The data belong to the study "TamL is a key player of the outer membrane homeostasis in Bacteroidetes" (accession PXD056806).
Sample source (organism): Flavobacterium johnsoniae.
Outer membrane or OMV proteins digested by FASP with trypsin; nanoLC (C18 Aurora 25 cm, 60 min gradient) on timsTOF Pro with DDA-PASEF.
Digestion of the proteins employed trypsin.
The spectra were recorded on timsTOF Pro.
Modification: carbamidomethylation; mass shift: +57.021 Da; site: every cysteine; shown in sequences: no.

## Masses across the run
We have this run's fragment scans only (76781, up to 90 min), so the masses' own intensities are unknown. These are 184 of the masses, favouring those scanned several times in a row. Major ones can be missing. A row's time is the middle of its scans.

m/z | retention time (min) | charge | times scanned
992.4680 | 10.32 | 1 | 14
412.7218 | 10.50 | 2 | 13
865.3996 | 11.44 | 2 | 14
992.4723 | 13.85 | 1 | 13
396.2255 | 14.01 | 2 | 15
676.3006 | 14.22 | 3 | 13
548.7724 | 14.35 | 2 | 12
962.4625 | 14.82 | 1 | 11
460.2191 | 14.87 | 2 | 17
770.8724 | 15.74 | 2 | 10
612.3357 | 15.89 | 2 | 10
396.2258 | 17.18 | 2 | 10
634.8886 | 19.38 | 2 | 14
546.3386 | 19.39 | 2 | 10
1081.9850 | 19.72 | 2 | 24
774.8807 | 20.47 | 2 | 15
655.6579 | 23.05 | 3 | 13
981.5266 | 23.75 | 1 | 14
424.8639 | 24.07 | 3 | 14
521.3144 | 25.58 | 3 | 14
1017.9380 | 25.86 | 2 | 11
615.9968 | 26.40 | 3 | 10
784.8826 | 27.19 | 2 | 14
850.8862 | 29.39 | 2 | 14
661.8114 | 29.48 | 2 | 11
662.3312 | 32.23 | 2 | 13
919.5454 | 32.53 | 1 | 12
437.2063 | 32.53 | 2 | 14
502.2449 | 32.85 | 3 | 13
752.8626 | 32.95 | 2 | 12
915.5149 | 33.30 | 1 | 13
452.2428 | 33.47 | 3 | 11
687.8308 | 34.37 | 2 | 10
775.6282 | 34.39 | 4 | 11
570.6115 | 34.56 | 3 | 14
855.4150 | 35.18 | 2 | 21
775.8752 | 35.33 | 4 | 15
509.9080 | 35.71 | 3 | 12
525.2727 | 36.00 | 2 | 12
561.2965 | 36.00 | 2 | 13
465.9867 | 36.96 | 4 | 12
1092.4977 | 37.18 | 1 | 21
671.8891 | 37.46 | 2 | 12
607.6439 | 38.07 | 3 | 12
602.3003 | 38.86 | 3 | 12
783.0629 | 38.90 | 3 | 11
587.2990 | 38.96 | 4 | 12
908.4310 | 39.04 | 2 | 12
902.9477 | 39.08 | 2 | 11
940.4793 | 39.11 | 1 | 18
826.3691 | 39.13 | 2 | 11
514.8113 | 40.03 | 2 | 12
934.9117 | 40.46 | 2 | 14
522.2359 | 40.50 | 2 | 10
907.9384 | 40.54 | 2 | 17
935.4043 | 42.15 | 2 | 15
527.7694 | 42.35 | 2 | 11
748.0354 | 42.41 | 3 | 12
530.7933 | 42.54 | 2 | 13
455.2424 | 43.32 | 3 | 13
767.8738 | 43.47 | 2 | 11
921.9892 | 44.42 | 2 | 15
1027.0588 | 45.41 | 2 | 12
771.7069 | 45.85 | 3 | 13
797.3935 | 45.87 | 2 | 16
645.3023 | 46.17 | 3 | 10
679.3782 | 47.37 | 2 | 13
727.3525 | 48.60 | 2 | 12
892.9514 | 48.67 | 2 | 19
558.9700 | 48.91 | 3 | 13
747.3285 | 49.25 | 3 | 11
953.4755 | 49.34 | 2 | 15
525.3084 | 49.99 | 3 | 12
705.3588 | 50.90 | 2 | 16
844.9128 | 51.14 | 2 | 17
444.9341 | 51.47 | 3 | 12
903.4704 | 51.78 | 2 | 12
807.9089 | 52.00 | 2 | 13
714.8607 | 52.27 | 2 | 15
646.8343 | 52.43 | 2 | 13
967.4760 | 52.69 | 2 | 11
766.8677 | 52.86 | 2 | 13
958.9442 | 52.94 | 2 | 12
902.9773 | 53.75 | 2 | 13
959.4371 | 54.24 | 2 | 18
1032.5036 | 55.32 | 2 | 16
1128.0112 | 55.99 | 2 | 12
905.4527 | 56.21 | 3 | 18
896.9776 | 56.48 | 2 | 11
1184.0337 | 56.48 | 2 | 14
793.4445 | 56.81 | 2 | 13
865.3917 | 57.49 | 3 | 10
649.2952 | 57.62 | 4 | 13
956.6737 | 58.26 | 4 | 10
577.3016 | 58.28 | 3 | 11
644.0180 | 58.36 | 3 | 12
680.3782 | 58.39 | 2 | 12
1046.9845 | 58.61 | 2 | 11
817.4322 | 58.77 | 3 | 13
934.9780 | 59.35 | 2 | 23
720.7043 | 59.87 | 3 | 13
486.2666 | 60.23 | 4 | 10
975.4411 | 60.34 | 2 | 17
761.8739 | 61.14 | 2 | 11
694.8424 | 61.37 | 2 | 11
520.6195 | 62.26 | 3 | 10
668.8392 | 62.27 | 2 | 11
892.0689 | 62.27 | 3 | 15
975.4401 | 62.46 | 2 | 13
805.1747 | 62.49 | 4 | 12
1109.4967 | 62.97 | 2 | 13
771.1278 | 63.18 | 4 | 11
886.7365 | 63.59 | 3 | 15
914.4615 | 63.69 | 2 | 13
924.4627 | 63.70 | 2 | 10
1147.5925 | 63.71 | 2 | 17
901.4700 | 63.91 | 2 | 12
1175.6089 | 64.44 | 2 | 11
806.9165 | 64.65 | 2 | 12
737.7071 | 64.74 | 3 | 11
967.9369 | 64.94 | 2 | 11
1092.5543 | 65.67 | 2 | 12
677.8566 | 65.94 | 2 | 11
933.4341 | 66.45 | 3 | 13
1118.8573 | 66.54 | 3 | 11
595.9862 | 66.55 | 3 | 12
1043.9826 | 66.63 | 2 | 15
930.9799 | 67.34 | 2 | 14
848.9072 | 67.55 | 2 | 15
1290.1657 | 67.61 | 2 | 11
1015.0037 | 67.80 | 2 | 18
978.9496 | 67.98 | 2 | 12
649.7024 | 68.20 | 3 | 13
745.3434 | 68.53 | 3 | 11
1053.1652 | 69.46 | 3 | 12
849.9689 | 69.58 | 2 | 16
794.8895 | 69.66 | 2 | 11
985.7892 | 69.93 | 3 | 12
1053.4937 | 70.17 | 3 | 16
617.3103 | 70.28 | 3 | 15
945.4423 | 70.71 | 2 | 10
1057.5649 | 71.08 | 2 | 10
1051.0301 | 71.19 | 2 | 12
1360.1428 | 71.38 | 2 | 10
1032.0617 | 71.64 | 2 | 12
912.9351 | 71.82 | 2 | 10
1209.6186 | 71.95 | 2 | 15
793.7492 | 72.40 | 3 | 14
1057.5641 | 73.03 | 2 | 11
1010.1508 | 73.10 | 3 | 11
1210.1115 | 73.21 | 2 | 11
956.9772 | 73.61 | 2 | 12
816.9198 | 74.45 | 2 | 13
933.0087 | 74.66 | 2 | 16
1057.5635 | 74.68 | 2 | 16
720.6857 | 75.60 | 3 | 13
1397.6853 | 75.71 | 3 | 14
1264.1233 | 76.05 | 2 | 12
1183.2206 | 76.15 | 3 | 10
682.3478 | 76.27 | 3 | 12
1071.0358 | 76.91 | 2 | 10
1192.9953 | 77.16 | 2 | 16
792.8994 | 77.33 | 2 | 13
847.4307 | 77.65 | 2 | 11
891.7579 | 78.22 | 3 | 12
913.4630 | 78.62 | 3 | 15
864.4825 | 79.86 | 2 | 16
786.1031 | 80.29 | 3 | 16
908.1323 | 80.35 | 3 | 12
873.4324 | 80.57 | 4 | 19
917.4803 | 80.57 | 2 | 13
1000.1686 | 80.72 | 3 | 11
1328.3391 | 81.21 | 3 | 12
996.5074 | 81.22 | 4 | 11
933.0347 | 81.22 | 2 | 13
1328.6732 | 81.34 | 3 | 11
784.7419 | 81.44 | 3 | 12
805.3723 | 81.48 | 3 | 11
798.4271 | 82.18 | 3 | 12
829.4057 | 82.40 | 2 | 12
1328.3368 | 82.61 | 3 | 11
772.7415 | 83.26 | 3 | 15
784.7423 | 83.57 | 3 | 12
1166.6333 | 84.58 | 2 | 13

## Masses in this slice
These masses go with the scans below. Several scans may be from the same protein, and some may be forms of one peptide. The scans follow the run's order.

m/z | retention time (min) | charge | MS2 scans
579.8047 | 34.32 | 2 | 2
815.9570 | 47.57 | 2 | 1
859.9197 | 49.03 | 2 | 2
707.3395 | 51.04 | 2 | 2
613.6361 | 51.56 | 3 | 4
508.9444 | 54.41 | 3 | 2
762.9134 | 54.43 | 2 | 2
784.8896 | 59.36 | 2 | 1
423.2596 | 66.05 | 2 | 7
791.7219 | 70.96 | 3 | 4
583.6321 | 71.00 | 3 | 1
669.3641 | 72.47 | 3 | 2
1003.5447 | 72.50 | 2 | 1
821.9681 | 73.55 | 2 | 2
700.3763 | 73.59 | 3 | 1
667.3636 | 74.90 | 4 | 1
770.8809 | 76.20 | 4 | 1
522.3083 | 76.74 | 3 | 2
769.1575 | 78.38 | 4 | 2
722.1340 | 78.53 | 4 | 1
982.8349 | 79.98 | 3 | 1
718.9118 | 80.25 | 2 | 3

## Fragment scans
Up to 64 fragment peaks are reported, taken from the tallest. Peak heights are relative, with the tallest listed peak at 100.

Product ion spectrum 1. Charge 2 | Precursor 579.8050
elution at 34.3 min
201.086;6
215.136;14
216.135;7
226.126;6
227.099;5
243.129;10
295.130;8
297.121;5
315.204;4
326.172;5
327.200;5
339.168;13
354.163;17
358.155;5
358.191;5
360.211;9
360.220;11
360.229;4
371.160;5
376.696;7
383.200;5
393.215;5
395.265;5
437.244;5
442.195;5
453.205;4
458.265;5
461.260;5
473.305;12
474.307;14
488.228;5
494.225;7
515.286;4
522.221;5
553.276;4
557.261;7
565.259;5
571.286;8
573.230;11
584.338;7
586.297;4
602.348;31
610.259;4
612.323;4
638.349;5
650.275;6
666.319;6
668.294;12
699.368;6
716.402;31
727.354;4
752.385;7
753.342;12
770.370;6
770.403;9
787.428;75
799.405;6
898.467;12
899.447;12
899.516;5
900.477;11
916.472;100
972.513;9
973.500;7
Candidate sequences:
1. EIEANELNVK: very strong, 99%
Source protein: Outer membrane efflux protein (Fjoh_2733, A5FGB1)
Matched peaks: 360.220 [y3 +NVK] | 473.305 [y4 +L] | 602.348 [y5 +E] | 716.402 [y6 +N] | 787.428 [y7 +A] | 916.472 [y8 +E] | 515.286 [y9^2 +I] | 557.261 [b5] | 584.338 [y5-H2O] | 699.368 [y6-NH3] | 770.403 [y7-NH3] | 898.467 [y8-H2O] | 899.447 [y8-NH3] | 354.163 [b3-H2O] | 668.294 [b6-H2O] | 215.136 [a2] | 571.286 [prec-NH3^2] | 201.086 [int(EA)] | 327.200 [int(LNV)]

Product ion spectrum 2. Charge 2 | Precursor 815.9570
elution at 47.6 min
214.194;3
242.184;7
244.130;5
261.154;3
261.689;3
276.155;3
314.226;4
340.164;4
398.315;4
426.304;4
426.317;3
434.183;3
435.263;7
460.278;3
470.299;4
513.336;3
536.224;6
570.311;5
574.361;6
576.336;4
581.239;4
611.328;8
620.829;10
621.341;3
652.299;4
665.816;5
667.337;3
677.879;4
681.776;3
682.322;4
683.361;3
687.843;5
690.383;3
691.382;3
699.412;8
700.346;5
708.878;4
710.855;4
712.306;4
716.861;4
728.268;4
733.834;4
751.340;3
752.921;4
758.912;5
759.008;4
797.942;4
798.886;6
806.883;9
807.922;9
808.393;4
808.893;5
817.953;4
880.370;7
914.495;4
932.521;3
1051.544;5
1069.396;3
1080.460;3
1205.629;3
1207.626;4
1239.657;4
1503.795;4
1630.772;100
Candidate sequences:
1. KLALSGEELNTTINK: very strong, 99%
Source protein: Outer membrane efflux protein (Fjoh_2733, A5FGB1)
Matched peaks: 261.154 [y2 +NK] | 576.336 [y5 +TTI] | 690.383 [y6 +N] | 932.521 [y8 +EL] | 242.184 [b2 +KL] | 426.304 [b4 +AL] | 513.336 [b5 +S] | 699.412 [b7 +GE] | 244.130 [y2-NH3] | 914.495 [y8-H2O] | 570.311 [b11-NH3^2] | 1239.657 [b12-H2O] | 620.829 [b12-NH3^2] | 214.194 [a2] | 398.315 [a4]

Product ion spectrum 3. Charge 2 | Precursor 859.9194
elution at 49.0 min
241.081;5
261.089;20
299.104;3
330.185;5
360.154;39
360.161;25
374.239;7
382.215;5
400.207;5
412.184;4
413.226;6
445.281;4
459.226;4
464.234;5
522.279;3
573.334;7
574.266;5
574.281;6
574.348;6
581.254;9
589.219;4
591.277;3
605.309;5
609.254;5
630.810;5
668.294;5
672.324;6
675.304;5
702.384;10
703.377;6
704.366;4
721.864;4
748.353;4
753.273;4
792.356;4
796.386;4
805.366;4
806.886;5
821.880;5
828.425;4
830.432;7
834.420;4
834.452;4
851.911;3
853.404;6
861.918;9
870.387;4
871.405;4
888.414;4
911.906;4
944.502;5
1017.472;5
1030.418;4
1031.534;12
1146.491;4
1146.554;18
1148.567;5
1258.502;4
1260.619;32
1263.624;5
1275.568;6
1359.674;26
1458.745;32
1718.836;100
Candidate sequences:
1. MEVVNN[+0.9840]SIEEQANLK: very strong, 98%
Source protein: Outer membrane efflux protein (Fjoh_2733, A5FGB1)
Matched peaks: 374.239 [y3 +NLK] | 445.281 [y4 +A] | 573.334 [y5 +Q] | 702.384 [y6 +E] | 944.502 [y8 +IE] | 1031.534 [y9 +S] | 1146.554 [y10 +N[+0.9840]] | 1260.619 [y11 +N] | 630.810 [y11^2] | 1359.674 [y12 +V] | 1458.745 [y13 +V] | 261.089 [b2 +ME] | 360.161 [b3 +V] | 459.226 [b4 +V] | 888.414 [b8] | 1017.472 [b9 +E] | 1146.491 [b10 +E] | 464.234 [y8-NH3^2] | 870.387 [b8-H2O] | 1718.836 [prec]

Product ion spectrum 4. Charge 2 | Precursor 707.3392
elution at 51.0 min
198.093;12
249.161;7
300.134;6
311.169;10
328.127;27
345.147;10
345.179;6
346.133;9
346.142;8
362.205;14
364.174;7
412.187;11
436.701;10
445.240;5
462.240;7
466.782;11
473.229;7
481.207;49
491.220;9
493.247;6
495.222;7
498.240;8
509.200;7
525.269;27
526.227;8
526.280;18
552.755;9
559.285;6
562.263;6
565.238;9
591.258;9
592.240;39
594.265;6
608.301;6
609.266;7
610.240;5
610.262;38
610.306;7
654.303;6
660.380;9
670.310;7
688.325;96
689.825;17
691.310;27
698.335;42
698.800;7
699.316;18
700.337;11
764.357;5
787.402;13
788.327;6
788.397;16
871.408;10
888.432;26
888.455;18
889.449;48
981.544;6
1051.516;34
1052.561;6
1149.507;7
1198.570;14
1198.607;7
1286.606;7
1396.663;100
Candidate sequences:
1. QSFYTVYYNTK: very strong, 99%
Source protein: Outer membrane efflux protein (Fjoh_2733, A5FGB1)
Matched peaks: 362.205 [y3 +NTK] | 525.269 [y4 +Y] | 688.325 [y5 +Y] | 787.402 [y6 +V] | 888.455 [y7 +T] | 1051.516 [y8 +Y] | 1198.570 [y9 +F] | 526.227 [b4] | 345.179 [y3-NH3] | 670.310 [y5-H2O] | 346.142 [b3-NH3] | 509.200 [b4-NH3] | 609.266 [b5-H2O] | 610.240 [b5-NH3] | 871.408 [b7-H2O] | 1149.507 [b9-NH3] | 498.240 [a4] | 698.335 [prec-H2O^2] | 412.187 [int(FYT)]

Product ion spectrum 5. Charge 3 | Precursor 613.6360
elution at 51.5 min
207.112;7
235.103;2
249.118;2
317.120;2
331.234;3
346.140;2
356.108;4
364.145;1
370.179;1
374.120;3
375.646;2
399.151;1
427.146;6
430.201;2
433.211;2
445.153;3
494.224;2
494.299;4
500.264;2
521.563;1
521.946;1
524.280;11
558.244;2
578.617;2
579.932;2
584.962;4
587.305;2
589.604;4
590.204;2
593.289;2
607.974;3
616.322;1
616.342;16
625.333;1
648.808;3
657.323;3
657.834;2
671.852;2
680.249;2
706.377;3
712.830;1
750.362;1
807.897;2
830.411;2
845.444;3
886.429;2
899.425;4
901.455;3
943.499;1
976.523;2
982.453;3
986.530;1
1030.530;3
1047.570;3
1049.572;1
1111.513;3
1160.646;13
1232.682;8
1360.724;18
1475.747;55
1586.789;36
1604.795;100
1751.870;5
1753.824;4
Candidate sequences:
1. SFEDEAIANRPDYLAK: very strong, 99%
Source protein: Outer membrane efflux protein (Fjoh_2733, A5FGB1)
Matched peaks: 331.234 [y3 +LAK] | 494.299 [y4 +Y] | 706.377 [y6 +PD] | 976.523 [y8 +NR] | 1047.570 [y9 +A] | 524.280 [y9^2] | 1160.646 [y10 +I] | 616.342 [y11^2 +A] | 1360.724 [y12 +E] | 1475.747 [y13 +D] | 1604.795 [y14 +E] | 1751.870 [y15 +F] | 364.145 [b3 +SFE] | 845.444 [y7-NH3] | 1030.530 [y9-NH3] | 671.852 [y12-H2O^2] | 1586.789 [y14-H2O] | 346.140 [b3-H2O] | 590.204 [b5-H2O] | 207.112 [a2] | 356.108 [int(EDE-H2O)] | 374.120 [int(EDE)]

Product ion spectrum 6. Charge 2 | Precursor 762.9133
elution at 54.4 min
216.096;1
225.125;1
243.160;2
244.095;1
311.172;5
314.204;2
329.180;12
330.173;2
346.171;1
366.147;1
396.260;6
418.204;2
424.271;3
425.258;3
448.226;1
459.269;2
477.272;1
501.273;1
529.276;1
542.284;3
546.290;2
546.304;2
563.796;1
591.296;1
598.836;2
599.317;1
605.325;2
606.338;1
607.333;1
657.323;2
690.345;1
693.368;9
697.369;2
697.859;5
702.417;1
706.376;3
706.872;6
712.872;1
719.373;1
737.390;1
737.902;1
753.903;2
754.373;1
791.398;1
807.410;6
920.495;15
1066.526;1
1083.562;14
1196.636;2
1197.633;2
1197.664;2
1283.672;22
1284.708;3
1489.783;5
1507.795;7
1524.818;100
Candidate sequences:
1. LQSLYLNFKNER: very strong, 99%
Source protein: Outer membrane efflux protein (Fjoh_2733, A5FGB1)
Matched peaks: 418.204 [y3 +NER] | 546.304 [y4 +K] | 693.368 [y5 +F] | 807.410 [y6 +N] | 920.495 [y7 +L] | 1083.562 [y8 +Y] | 542.284 [y8^2] | 1196.636 [y9 +L] | 598.836 [y9^2] | 1283.672 [y10 +S] | 706.376 [y11^2 +Q] | 329.180 [b3 +LQS] | 605.325 [b5 +LY] | 529.276 [y4-NH3] | 1066.526 [y8-NH3] | 697.369 [y11-H2O^2] | 697.859 [y11-NH3^2] | 225.125 [b2-NH3] | 311.172 [b3-H2O] | 753.903 [prec-H2O^2] | 1524.818 [prec] | 477.272 [int(SLYL)] | 1197.633 [y9 iso1]

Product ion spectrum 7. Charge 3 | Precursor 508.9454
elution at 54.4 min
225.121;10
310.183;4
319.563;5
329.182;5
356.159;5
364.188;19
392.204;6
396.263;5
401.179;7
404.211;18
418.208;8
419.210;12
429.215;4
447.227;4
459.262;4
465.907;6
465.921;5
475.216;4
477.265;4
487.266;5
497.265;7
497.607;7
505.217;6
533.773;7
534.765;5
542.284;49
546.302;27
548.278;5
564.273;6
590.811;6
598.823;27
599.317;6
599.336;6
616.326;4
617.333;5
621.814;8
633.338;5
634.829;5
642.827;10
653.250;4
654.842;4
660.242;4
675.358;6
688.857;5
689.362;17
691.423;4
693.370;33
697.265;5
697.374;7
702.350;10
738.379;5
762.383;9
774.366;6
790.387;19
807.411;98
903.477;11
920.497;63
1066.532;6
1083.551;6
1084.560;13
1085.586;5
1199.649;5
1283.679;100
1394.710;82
Same neutral mass as scan 6, at another charge and at about the same time. Recurring here: that scan's y4, y5, y6, y7, y8, y8^2, y9^2 and y10.
Candidate sequences:
1. LQSLYLNFKNER: very strong, 99%
Source protein: Outer membrane efflux protein (Fjoh_2733, A5FGB1)
Matched peaks: 418.208 [y3 +NER] | 546.302 [y4 +K] | 693.370 [y5 +F] | 807.411 [y6 +N] | 404.211 [y6^2] | 920.497 [y7 +L] | 1083.551 [y8 +Y] | 542.284 [y8^2] | 598.823 [y9^2 +L] | 1283.679 [y10 +S] | 329.182 [b3 +LQS] | 401.179 [y3-NH3] | 675.358 [y5-H2O] | 790.387 [y6-NH3] | 903.477 [y7-NH3] | 1066.532 [y8-NH3] | 533.773 [y8-NH3^2] | 633.338 [y10-H2O^2] | 1394.710 [y11-NH3] | 697.374 [y11-H2O^2] | 225.121 [b2-NH3] | 364.188 [int(SLY)]

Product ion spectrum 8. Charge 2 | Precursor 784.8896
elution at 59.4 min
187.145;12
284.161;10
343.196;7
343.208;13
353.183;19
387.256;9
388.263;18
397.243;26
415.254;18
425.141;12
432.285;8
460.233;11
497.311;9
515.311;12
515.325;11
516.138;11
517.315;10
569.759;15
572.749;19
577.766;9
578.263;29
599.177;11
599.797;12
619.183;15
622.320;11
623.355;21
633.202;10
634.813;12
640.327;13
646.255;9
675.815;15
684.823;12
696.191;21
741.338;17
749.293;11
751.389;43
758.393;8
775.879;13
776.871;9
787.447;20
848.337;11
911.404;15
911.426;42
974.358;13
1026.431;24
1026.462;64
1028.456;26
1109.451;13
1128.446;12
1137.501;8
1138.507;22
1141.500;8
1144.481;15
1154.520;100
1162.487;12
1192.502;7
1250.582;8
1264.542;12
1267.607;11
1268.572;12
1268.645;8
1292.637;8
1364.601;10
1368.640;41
Candidate sequences:
1. TVTLQDCESQFLK: very strong, 99%
Source protein: Outer membrane efflux protein (Fjoh_2733, A5FGB1)
Matched peaks: 751.389 [y6] | 911.426 [y7 +C] | 1026.462 [y8 +D] | 1154.520 [y9 +Q] | 577.766 [y9^2] | 1267.607 [y10 +L] | 1368.640 [y11 +T] | 684.823 [y11^2] | 415.254 [b4] | 1162.487 [b10] | 517.315 [y4-H2O] | 1137.501 [y9-NH3] | 1250.582 [y10-NH3] | 675.815 [y11-H2O^2] | 284.161 [b3-H2O] | 397.243 [b4-H2O] | 640.327 [b6-H2O] | 1144.481 [b10-H2O] | 387.256 [a4] | 775.879 [prec-H2O^2] | 343.196 [int(TLQ)]

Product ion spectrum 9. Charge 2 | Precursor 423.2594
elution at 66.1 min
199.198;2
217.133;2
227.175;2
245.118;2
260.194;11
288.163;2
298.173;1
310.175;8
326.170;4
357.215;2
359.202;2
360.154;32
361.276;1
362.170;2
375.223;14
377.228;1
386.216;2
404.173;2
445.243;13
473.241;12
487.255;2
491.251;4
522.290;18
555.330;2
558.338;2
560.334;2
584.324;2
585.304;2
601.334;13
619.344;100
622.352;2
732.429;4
Candidate sequences:
1. IIPFDLK: very strong, 99%
Source protein: Outer membrane efflux protein (Fjoh_2733, A5FGB1)
Matched peaks: 260.194 [y2 +LK] | 375.223 [y3 +D] | 522.290 [y4 +F] | 619.344 [y5 +P] | 310.175 [y5^2] | 732.429 [y6 +I] | 227.175 [b2 +II] | 357.215 [y3-H2O] | 601.334 [y5-H2O] | 360.154 [int(PFD)] | 473.241 [int(IPFD)]

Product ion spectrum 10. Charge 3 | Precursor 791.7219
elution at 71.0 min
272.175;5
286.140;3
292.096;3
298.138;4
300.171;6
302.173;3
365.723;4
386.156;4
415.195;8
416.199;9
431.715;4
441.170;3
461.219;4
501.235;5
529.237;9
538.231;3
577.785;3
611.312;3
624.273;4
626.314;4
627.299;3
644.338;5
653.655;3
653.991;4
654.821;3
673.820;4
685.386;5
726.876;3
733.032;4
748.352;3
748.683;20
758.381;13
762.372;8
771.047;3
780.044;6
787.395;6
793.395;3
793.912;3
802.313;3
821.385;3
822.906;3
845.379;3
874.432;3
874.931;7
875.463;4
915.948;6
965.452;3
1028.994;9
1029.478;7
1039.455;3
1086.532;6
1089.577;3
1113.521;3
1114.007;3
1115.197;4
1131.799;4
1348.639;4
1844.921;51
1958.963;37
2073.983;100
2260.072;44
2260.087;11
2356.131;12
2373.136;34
Candidate sequences:
1. IWDNPNLTAELNAYNPERDK: very strong, 99%
Source protein: Outer membrane efflux protein (Fjoh_2733, A5FGB1)
Matched peaks: 644.338 [y5] | 758.381 [y6 +N] | 461.219 [y7^2 +Y] | 1348.639 [y11] | 874.432 [y15^2] | 1844.921 [y16 +P] | 1958.963 [y17 +N] | 653.655 [y17^3] | 2073.983 [y18 +D] | 2260.072 [y19 +W] | 300.171 [b2 +IW] | 415.195 [b3 +D] | 529.237 [b4 +N] | 1114.007 [b19^2] | 626.314 [y5-H2O] | 627.299 [y5-NH3] | 1028.994 [y18-NH3^2] | 272.175 [a2] | 2373.136 [prec] | 441.170 [int(DNPN)] | 653.991 [y17^3 iso1]

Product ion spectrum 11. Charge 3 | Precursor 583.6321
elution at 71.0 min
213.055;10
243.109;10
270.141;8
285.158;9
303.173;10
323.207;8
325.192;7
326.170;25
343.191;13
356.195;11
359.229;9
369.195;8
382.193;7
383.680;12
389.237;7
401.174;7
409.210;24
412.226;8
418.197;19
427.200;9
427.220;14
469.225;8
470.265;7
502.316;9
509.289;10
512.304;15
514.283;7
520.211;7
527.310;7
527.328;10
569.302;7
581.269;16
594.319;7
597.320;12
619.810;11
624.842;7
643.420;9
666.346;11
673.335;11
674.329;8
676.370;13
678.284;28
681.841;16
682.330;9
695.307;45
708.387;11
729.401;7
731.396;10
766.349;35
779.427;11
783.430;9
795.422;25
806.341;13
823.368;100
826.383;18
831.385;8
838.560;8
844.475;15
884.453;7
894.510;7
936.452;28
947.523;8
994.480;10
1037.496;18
Candidate sequences:
1. SLSVPDITLGANYDQR: very strong, 99%
Source protein: Outer membrane efflux protein (Fjoh_2733, A5FGB1)
Matched peaks: 303.173 [y2 +QR] | 418.197 [y3 +D] | 581.269 [y4 +Y] | 695.307 [y5 +N] | 766.349 [y6 +A] | 383.680 [y6^2] | 823.368 [y7 +G] | 936.452 [y8 +L] | 1037.496 [y9 +T] | 681.841 [y12^2 +PDI] | 401.174 [y3-NH3] | 678.284 [y5-NH3] | 806.341 [y7-NH3] | 673.335 [y12-NH3^2] | 270.141 [b3-H2O] | 795.422 [b8-H2O] | 243.109 [int(GAN)] | 326.170 [int(PDI)] | 356.195 [int(LGAN)] | 427.220 [int(PDIT)] | 597.320 [int(PDITLG)]

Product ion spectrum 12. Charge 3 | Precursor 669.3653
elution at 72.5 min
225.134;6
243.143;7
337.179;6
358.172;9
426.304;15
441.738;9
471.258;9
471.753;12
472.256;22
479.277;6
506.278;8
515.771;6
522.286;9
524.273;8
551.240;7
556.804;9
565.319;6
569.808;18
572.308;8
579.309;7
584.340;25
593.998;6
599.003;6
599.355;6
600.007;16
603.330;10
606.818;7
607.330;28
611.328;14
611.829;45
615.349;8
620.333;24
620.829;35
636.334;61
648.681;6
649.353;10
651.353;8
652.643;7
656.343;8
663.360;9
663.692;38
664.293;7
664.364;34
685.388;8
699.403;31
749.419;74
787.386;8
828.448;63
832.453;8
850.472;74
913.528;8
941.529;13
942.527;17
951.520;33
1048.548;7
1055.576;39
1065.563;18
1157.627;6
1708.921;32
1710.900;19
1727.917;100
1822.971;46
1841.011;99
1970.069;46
Relative to scan 2, this peptide measures about 375.17 Da heavier. Recurring here: scan 2's b4 and b7. Moved by the same mass: scan 2's y2 to 636.334 (y5 here), y5 to 951.520 (y8 here), y6 to 1065.563 (y9 here).
Candidate sequences:
1. KLALSGEELNTTINKDLF: very strong, 99%
Source protein: Outer membrane efflux protein (Fjoh_2733, A5FGB1)
Matched peaks: 522.286 [y4] | 636.334 [y5 +N] | 749.419 [y6 +I] | 850.472 [y7 +T] | 951.520 [y8 +T] | 1065.563 [y9 +N] | 426.304 [b4] | 699.403 [b7 +SGE] | 828.448 [b8 +E] | 941.529 [b9 +L] | 1055.576 [b10 +N] | 1727.917 [b16] | 1841.011 [b17 +L] | 832.453 [y7-H2O] | 1048.548 [y9-NH3] | 524.273 [y9-H2O^2] | 569.808 [b11-H2O^2] | 620.333 [b12-H2O^2] | 620.829 [b12-NH3^2] | 1710.900 [b16-NH3] | 1822.971 [b17-H2O] | 663.360 [prec-H2O^3] | 663.692 [prec-NH3^3] | 243.143 [int(NK)] | 358.172 [int(NKD)] | 471.258 [int(INKD)]

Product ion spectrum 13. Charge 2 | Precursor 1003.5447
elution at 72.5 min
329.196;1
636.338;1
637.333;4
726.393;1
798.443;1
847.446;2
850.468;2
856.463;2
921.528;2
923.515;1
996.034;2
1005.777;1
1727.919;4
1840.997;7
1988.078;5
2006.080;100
Same neutral mass as scan 12, at another charge and at about the same time. Recurring here: scan 12's b16, b17, y5 and y7.
Candidate sequences:
1. KLALSGEELNTTINKDLF: strong, 90%
Source protein: Outer membrane efflux protein (Fjoh_2733, A5FGB1)
Matched peaks: 636.338 [y5] | 850.468 [y7 +TI] | 847.446 [y15^2] | 1727.919 [b16] | 1840.997 [b17 +L] | 923.515 [b9-H2O] | 798.443 [b15-NH3^2] | 2006.080 [prec]

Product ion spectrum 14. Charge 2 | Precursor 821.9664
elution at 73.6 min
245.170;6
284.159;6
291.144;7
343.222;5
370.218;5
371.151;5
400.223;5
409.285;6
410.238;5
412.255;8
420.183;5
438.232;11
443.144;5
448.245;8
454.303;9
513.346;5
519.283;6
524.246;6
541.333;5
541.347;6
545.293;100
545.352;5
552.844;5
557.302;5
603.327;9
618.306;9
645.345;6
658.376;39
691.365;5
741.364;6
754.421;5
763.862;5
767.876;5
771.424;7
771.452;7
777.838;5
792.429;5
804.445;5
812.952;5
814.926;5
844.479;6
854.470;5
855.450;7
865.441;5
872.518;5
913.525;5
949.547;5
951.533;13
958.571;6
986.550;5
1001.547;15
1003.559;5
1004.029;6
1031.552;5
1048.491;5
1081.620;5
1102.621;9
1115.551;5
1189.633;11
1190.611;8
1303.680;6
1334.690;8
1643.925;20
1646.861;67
Candidate sequences:
1. LLLNSTETIIPDVSK: very strong, 99%
Source protein: Outer membrane efflux protein (Fjoh_2733, A5FGB1)
Matched peaks: 448.245 [y4] | 545.293 [y5 +P] | 658.376 [y6 +I] | 771.452 [y7 +I] | 872.518 [y8 +T] | 1001.547 [y9 +E] | 1102.621 [y10 +T] | 1189.633 [y11 +S] | 1303.680 [y12 +N] | 454.303 [b4] | 541.333 [b5 +S] | 771.424 [b7 +TE] | 754.421 [y7-NH3] | 854.470 [b8-H2O] | 855.450 [b8-NH3] | 1081.620 [b10-NH3] | 812.952 [prec-H2O^2]

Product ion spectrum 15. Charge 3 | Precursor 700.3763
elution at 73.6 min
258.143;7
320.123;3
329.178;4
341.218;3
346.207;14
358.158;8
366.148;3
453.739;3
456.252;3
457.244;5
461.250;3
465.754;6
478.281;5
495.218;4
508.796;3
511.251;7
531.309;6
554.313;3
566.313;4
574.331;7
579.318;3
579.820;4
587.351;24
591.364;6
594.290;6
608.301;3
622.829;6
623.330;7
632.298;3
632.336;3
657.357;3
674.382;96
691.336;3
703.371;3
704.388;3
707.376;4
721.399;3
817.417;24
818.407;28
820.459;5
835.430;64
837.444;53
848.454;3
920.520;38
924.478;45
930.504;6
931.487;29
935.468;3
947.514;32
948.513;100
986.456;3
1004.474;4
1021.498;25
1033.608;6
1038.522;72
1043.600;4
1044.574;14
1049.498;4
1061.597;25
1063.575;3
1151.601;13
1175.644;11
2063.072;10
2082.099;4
Candidate sequences:
1. QLVHIEDLINSYSIQAQK: very strong, 99%
Source protein: Outer membrane efflux protein (Fjoh_2733, A5FGB1)
Matched peaks: 346.207 [y3 +AQK] | 587.351 [y5 +IQ] | 674.382 [y6 +S] | 837.444 [y7 +Y] | 924.478 [y8 +S] | 1038.522 [y9 +N] | 1151.601 [y10 +I] | 341.218 [b3 +QLV] | 478.281 [b4 +H] | 591.364 [b5 +I] | 835.430 [b7 +ED] | 948.513 [b8 +L] | 1061.597 [b9 +I] | 1175.644 [b10 +N] | 258.143 [y2-NH3] | 329.178 [y3-NH3] | 457.244 [y4-NH3] | 657.357 [y6-NH3] | 453.739 [y8-H2O^2] | 1021.498 [y9-NH3] | 511.251 [y9-NH3^2] | 461.250 [b4-NH3] | 574.331 [b5-NH3] | 703.371 [b6-NH3] | 817.417 [b7-H2O] | 818.407 [b7-NH3] | 930.504 [b8-H2O] | 931.487 [b8-NH3] | 465.754 [b8-H2O^2] | 1044.574 [b9-NH3] | 579.318 [b10-H2O^2] | 622.829 [b11-H2O^2] | 623.330 [b11-NH3^2] | 920.520 [a8] | 1033.608 [a9] | 358.158 [int(IED)] | 495.218 [int(HIED)] | 579.820 [b10-H2O^2 iso1]

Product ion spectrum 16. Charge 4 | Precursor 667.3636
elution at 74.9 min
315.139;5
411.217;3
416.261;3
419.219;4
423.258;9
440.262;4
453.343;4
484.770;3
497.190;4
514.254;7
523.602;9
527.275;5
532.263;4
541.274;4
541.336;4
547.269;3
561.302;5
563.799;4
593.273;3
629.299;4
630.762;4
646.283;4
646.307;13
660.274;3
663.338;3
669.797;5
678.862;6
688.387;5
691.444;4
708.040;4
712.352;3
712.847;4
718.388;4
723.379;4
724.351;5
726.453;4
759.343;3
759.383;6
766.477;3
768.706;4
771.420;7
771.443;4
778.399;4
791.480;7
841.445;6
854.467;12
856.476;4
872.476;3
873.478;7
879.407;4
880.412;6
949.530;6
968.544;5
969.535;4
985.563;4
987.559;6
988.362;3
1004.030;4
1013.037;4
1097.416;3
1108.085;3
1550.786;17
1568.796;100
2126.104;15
Against scan 14, this peptide measures about 1023.51 Da heavier. The peaks in common include that scan's b5 and b7. Shifted by that mass: that scan's y5 to 1568.796 (y13 here), y10 to 2126.104 (y18 here).
Candidate sequences:
1. LLLNSTETIIPDVSKDDFNKYLK: strong, 90%
Source protein: Outer membrane efflux protein (Fjoh_2733, A5FGB1)
Matched peaks: 423.258 [y3 +YLK] | 678.862 [y11^2] | 1568.796 [y13 +PD] | 523.602 [y13^3] | 841.445 [y14^2 +I] | 561.302 [y14^3] | 1013.037 [y17^2 +ETI] | 2126.104 [y18 +T] | 541.336 [b5] | 771.420 [b7 +TE] | 872.476 [b8 +T] | 985.563 [b9 +I] | 1550.786 [y13-H2O] | 1004.030 [y17-H2O^2] | 854.467 [b8-H2O] | 968.544 [b9-NH3]

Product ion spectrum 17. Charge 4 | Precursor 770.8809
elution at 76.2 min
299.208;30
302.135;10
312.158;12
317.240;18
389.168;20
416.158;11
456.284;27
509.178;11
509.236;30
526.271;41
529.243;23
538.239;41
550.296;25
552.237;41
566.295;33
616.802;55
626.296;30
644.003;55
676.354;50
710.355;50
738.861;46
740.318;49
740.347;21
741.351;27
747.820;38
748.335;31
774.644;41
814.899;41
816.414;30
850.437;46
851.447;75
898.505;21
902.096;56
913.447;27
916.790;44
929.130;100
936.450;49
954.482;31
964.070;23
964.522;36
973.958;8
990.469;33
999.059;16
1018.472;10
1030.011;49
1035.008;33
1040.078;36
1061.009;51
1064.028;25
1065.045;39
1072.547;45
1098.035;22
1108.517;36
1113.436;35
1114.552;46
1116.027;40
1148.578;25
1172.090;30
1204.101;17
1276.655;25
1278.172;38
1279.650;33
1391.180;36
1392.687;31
Candidate sequences:
1. IWDNPNLTAELNAYNPERDKFFDIGK: strong, 90%
Source protein: Outer membrane efflux protein (Fjoh_2733, A5FGB1)
Matched peaks: 676.354 [y11^2] | 814.899 [y13^2 +YN] | 850.437 [y14^2 +A] | 1064.028 [y18^2] | 1114.552 [y19^2 +T] | 1276.655 [y22^2 +PNL] | 851.447 [y22^3] | 1391.180 [y24^2 +DN] | 529.243 [b4] | 626.296 [b5 +P] | 740.347 [b6 +N] | 954.482 [b8 +LT] | 299.208 [y3-H2O] | 936.450 [b8-H2O] | 302.135 [int(TAE)] | 416.158 [int(WDN)]

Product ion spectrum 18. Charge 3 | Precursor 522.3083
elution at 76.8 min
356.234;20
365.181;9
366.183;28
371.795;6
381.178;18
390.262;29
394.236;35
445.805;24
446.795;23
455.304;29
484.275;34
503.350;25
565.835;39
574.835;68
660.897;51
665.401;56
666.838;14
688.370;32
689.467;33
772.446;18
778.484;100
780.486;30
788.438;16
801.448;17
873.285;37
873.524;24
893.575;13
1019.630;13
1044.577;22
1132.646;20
Candidate sequences:
1. VFGIEQLIYLGGKK: strong, 90%
Source protein: Outer membrane efflux protein (Fjoh_2733, A5FGB1)
Matched peaks: 665.401 [y6] | 778.484 [y7 +I] | 1019.630 [y9 +QL] | 574.835 [y10^2 +E] | 565.835 [y10-H2O^2] | 484.275 [int(IEQL)]

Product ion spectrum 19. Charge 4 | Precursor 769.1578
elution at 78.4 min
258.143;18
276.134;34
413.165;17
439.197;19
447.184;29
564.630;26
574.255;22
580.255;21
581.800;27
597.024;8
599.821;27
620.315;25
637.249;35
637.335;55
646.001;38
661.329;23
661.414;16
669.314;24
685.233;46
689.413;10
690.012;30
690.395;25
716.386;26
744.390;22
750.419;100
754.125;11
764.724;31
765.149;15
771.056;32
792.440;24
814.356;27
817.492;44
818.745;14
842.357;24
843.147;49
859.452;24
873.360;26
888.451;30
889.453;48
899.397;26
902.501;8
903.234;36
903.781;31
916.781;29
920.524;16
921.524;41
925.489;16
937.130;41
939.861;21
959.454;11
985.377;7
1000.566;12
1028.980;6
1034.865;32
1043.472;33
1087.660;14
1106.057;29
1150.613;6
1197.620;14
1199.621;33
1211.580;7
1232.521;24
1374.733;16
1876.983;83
Candidate sequences:
1. KNYAVIKPTVNSDFEAVYNGILTNFQK: strong, 90%
Source protein: Outer membrane efflux protein (Fjoh_2733, A5FGB1)
Matched peaks: 637.335 [y5] | 750.419 [y6 +L] | 920.524 [y8 +GI] | 1197.620 [y10 +YN] | 817.492 [b7] | 889.453 [b16^2] | 1876.983 [b17 +V] | 1106.057 [b20^2 +YNG] | 258.143 [y2-NH3] | 620.315 [y5-NH3] | 902.501 [y8-H2O]

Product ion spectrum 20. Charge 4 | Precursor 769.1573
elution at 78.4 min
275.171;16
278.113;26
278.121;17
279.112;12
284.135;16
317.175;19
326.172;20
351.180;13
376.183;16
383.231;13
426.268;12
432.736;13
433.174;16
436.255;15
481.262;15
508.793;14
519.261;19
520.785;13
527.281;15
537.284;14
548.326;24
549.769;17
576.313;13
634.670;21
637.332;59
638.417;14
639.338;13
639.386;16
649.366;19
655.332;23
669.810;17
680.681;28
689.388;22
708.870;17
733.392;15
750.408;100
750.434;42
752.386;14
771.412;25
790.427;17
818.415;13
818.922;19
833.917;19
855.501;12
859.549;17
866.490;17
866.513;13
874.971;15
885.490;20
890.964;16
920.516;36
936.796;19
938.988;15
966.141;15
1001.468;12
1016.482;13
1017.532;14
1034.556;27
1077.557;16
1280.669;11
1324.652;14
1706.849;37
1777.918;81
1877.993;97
The same precursor as scan 19 and at about the same time. Shared peaks include scan 19's y5, y6 and y8.
Candidate sequences:
1. KNYAVIKPTVNSDFEAVYNGILTNFQK: strong, 90%
Source protein: Outer membrane efflux protein (Fjoh_2733, A5FGB1)
Matched peaks: 275.171 [y2 +QK] | 637.332 [y5 +TNF] | 750.408 [y6 +L] | 920.516 [y8 +GI] | 1034.556 [y9 +N] | 576.313 [b5] | 689.388 [b6 +I] | 1706.849 [b15] | 1777.918 [b16 +A] | 938.988 [b17^2 +V] | 680.681 [b18^3 +Y] | 1077.557 [b19^2 +N] | 519.261 [y4-NH3] | 733.392 [y6-NH3] | 1017.532 [y9-NH3] | 649.366 [b12-H2O^2] | 426.268 [int(KPTV)]

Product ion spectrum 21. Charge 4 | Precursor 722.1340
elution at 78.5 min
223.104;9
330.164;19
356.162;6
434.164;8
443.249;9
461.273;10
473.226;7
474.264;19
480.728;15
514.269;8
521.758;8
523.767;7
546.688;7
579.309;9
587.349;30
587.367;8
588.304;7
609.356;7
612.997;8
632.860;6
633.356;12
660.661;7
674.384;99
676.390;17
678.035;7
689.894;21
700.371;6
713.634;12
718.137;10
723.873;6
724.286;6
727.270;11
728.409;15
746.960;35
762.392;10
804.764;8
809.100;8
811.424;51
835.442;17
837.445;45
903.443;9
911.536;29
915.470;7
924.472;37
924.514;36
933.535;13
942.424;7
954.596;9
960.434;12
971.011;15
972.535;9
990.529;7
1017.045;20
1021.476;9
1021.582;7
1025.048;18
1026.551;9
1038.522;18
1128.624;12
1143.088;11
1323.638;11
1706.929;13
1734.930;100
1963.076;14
Compared with scan 15, the neutral mass is about 786.40 Da heavier. The peaks in common include scan 15's y5, y6, y7, y8 and y9. Moved by the same mass: scan 15's b8 to 1734.930 (b15 here).
Candidate sequences:
1. SLEITDKQLVHIEDLINSYSIQAQK: very strong, 99%
Source protein: Outer membrane efflux protein (Fjoh_2733, A5FGB1)
Matched peaks: 474.264 [y4] | 587.349 [y5 +I] | 674.384 [y6 +S] | 837.445 [y7 +Y] | 924.472 [y8 +S] | 1038.522 [y9 +N] | 700.371 [y18^3] | 330.164 [b3 +SLE] | 443.249 [b4 +I] | 915.470 [b8] | 632.860 [b11^2 +LVH] | 811.424 [b14^2 +IED] | 1734.930 [b15 +L] | 924.514 [b16^2 +I] | 1025.048 [b18^2 +NS] | 804.764 [b21^3 +YSI] | 1021.476 [y9-NH3] | 972.535 [b17-H2O^2] | 1706.929 [a15]

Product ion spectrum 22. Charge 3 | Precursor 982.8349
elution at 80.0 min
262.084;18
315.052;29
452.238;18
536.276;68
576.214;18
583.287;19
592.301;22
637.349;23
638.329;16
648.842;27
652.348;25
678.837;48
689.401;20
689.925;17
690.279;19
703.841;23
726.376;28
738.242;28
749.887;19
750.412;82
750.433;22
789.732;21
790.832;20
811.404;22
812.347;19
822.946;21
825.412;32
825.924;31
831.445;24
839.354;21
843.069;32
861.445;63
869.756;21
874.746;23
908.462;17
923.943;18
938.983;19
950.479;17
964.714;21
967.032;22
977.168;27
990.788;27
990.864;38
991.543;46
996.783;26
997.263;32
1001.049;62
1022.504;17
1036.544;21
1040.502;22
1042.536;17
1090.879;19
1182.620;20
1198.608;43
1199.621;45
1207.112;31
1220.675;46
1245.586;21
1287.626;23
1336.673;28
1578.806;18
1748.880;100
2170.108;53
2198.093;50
Candidate sequences: unassigned

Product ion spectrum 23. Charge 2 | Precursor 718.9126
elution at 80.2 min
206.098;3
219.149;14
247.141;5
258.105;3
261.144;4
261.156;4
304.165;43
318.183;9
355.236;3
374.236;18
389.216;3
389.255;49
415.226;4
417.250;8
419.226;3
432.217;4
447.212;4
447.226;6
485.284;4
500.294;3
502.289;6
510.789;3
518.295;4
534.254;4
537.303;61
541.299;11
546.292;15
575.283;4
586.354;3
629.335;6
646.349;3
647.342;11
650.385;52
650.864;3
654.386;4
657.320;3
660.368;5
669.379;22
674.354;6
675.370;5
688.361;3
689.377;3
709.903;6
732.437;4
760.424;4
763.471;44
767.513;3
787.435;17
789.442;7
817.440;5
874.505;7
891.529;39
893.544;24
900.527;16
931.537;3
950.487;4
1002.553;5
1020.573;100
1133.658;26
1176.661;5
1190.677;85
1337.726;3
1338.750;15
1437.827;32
Compared with scan 18, this peptide measures about 128.09 Da lighter. Moved by the same mass, divided by the ion's charge: scan 18's y6 to 537.303 (y5 here), y7 to 650.385 (y6 here), y9 to 891.529 (y8 here), y10^2 to 510.789 (y9^2 here).
Candidate sequences:
1. VFGIEQLIYLGGK: very strong, 99%
Source protein: Outer membrane efflux protein (Fjoh_2733, A5FGB1)
Matched peaks: 261.156 [y3 +GGK] | 374.236 [y4 +L] | 537.303 [y5 +Y] | 650.385 [y6 +I] | 763.471 [y7 +L] | 891.529 [y8 +Q] | 1020.573 [y9 +E] | 510.789 [y9^2] | 1133.658 [y10 +I] | 1190.677 [y11 +G] | 669.379 [y12^2 +F] | 247.141 [b2 +VF] | 304.165 [b3 +G] | 417.250 [b4 +I] | 546.292 [b5 +E] | 674.354 [b6 +Q] | 787.435 [b7 +L] | 900.527 [b8 +I] | 1176.661 [b10 +YL] | 874.505 [y8-NH3] | 1002.553 [y9-H2O] | 660.368 [y12-H2O^2] | 657.320 [b6-NH3] | 219.149 [a2] | 389.255 [a4] | 518.295 [a5] | 709.903 [prec-H2O^2] | 318.183 [int(FGI)] | 355.236 [int(QLI)] | 447.226 [int(FGIE)]

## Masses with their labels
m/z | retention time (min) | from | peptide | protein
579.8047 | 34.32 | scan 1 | EIEANELNVK | Outer membrane efflux protein (A5FGB1)
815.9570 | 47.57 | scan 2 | KLALSGEELNTTINK | Outer membrane efflux protein (A5FGB1)
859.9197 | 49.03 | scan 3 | MEVVNN[+0.9840]SIEEQANLK | Outer membrane efflux protein (A5FGB1)
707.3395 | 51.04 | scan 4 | QSFYTVYYNTK | Outer membrane efflux protein (A5FGB1)
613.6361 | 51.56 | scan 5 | SFEDEAIANRPDYLAK | Outer membrane efflux protein (A5FGB1)
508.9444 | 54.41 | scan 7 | LQSLYLNFKNER | Outer membrane efflux protein (A5FGB1)
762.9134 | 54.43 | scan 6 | LQSLYLNFKNER | Outer membrane efflux protein (A5FGB1)
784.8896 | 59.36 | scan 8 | TVTLQDCESQFLK | Outer membrane efflux protein (A5FGB1)
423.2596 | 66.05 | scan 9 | IIPFDLK | Outer membrane efflux protein (A5FGB1)
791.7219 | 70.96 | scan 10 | IWDNPNLTAELNAYNPERDK | Outer membrane efflux protein (A5FGB1)
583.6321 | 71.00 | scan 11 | SLSVPDITLGANYDQR | Outer membrane efflux protein (A5FGB1)
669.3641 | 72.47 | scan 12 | KLALSGEELNTTINKDLF | Outer membrane efflux protein (A5FGB1)
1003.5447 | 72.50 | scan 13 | KLALSGEELNTTINKDLF | Outer membrane efflux protein (A5FGB1)
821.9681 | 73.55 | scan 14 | LLLNSTETIIPDVSK | Outer membrane efflux protein (A5FGB1)
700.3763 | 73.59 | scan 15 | QLVHIEDLINSYSIQAQK | Outer membrane efflux protein (A5FGB1)
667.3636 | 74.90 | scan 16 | LLLNSTETIIPDVSKDDFNKYLK | Outer membrane efflux protein (A5FGB1)
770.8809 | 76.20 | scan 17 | IWDNPNLTAELNAYNPERDKFFDIGK | Outer membrane efflux protein (A5FGB1)
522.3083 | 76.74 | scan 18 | VFGIEQLIYLGGKK | Outer membrane efflux protein (A5FGB1)
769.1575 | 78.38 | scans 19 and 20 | KNYAVIKPTVNSDFEAVYNGILTNFQK | Outer membrane efflux protein (A5FGB1)
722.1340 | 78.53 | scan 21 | SLEITDKQLVHIEDLINSYSIQAQK | Outer membrane efflux protein (A5FGB1)
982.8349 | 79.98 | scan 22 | unassigned | -
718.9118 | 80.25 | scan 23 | VFGIEQLIYLGGK | Outer membrane efflux protein (A5FGB1)

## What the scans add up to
- Scans 1, 2, 3, 4, 5, 6, 7, 8, 9, 10, 11, 12, 13, 14, 15, 16, 17, 18, 19, 20, 21 and 23: 19 peptides of Outer membrane efflux protein (Fjoh_2733, A5FGB1). These scans cover residues 22-34, 58-83, 88-101, 132-167, 178-250, 253-262, 266-281, 344-370 and 398-415 of its 415 residues.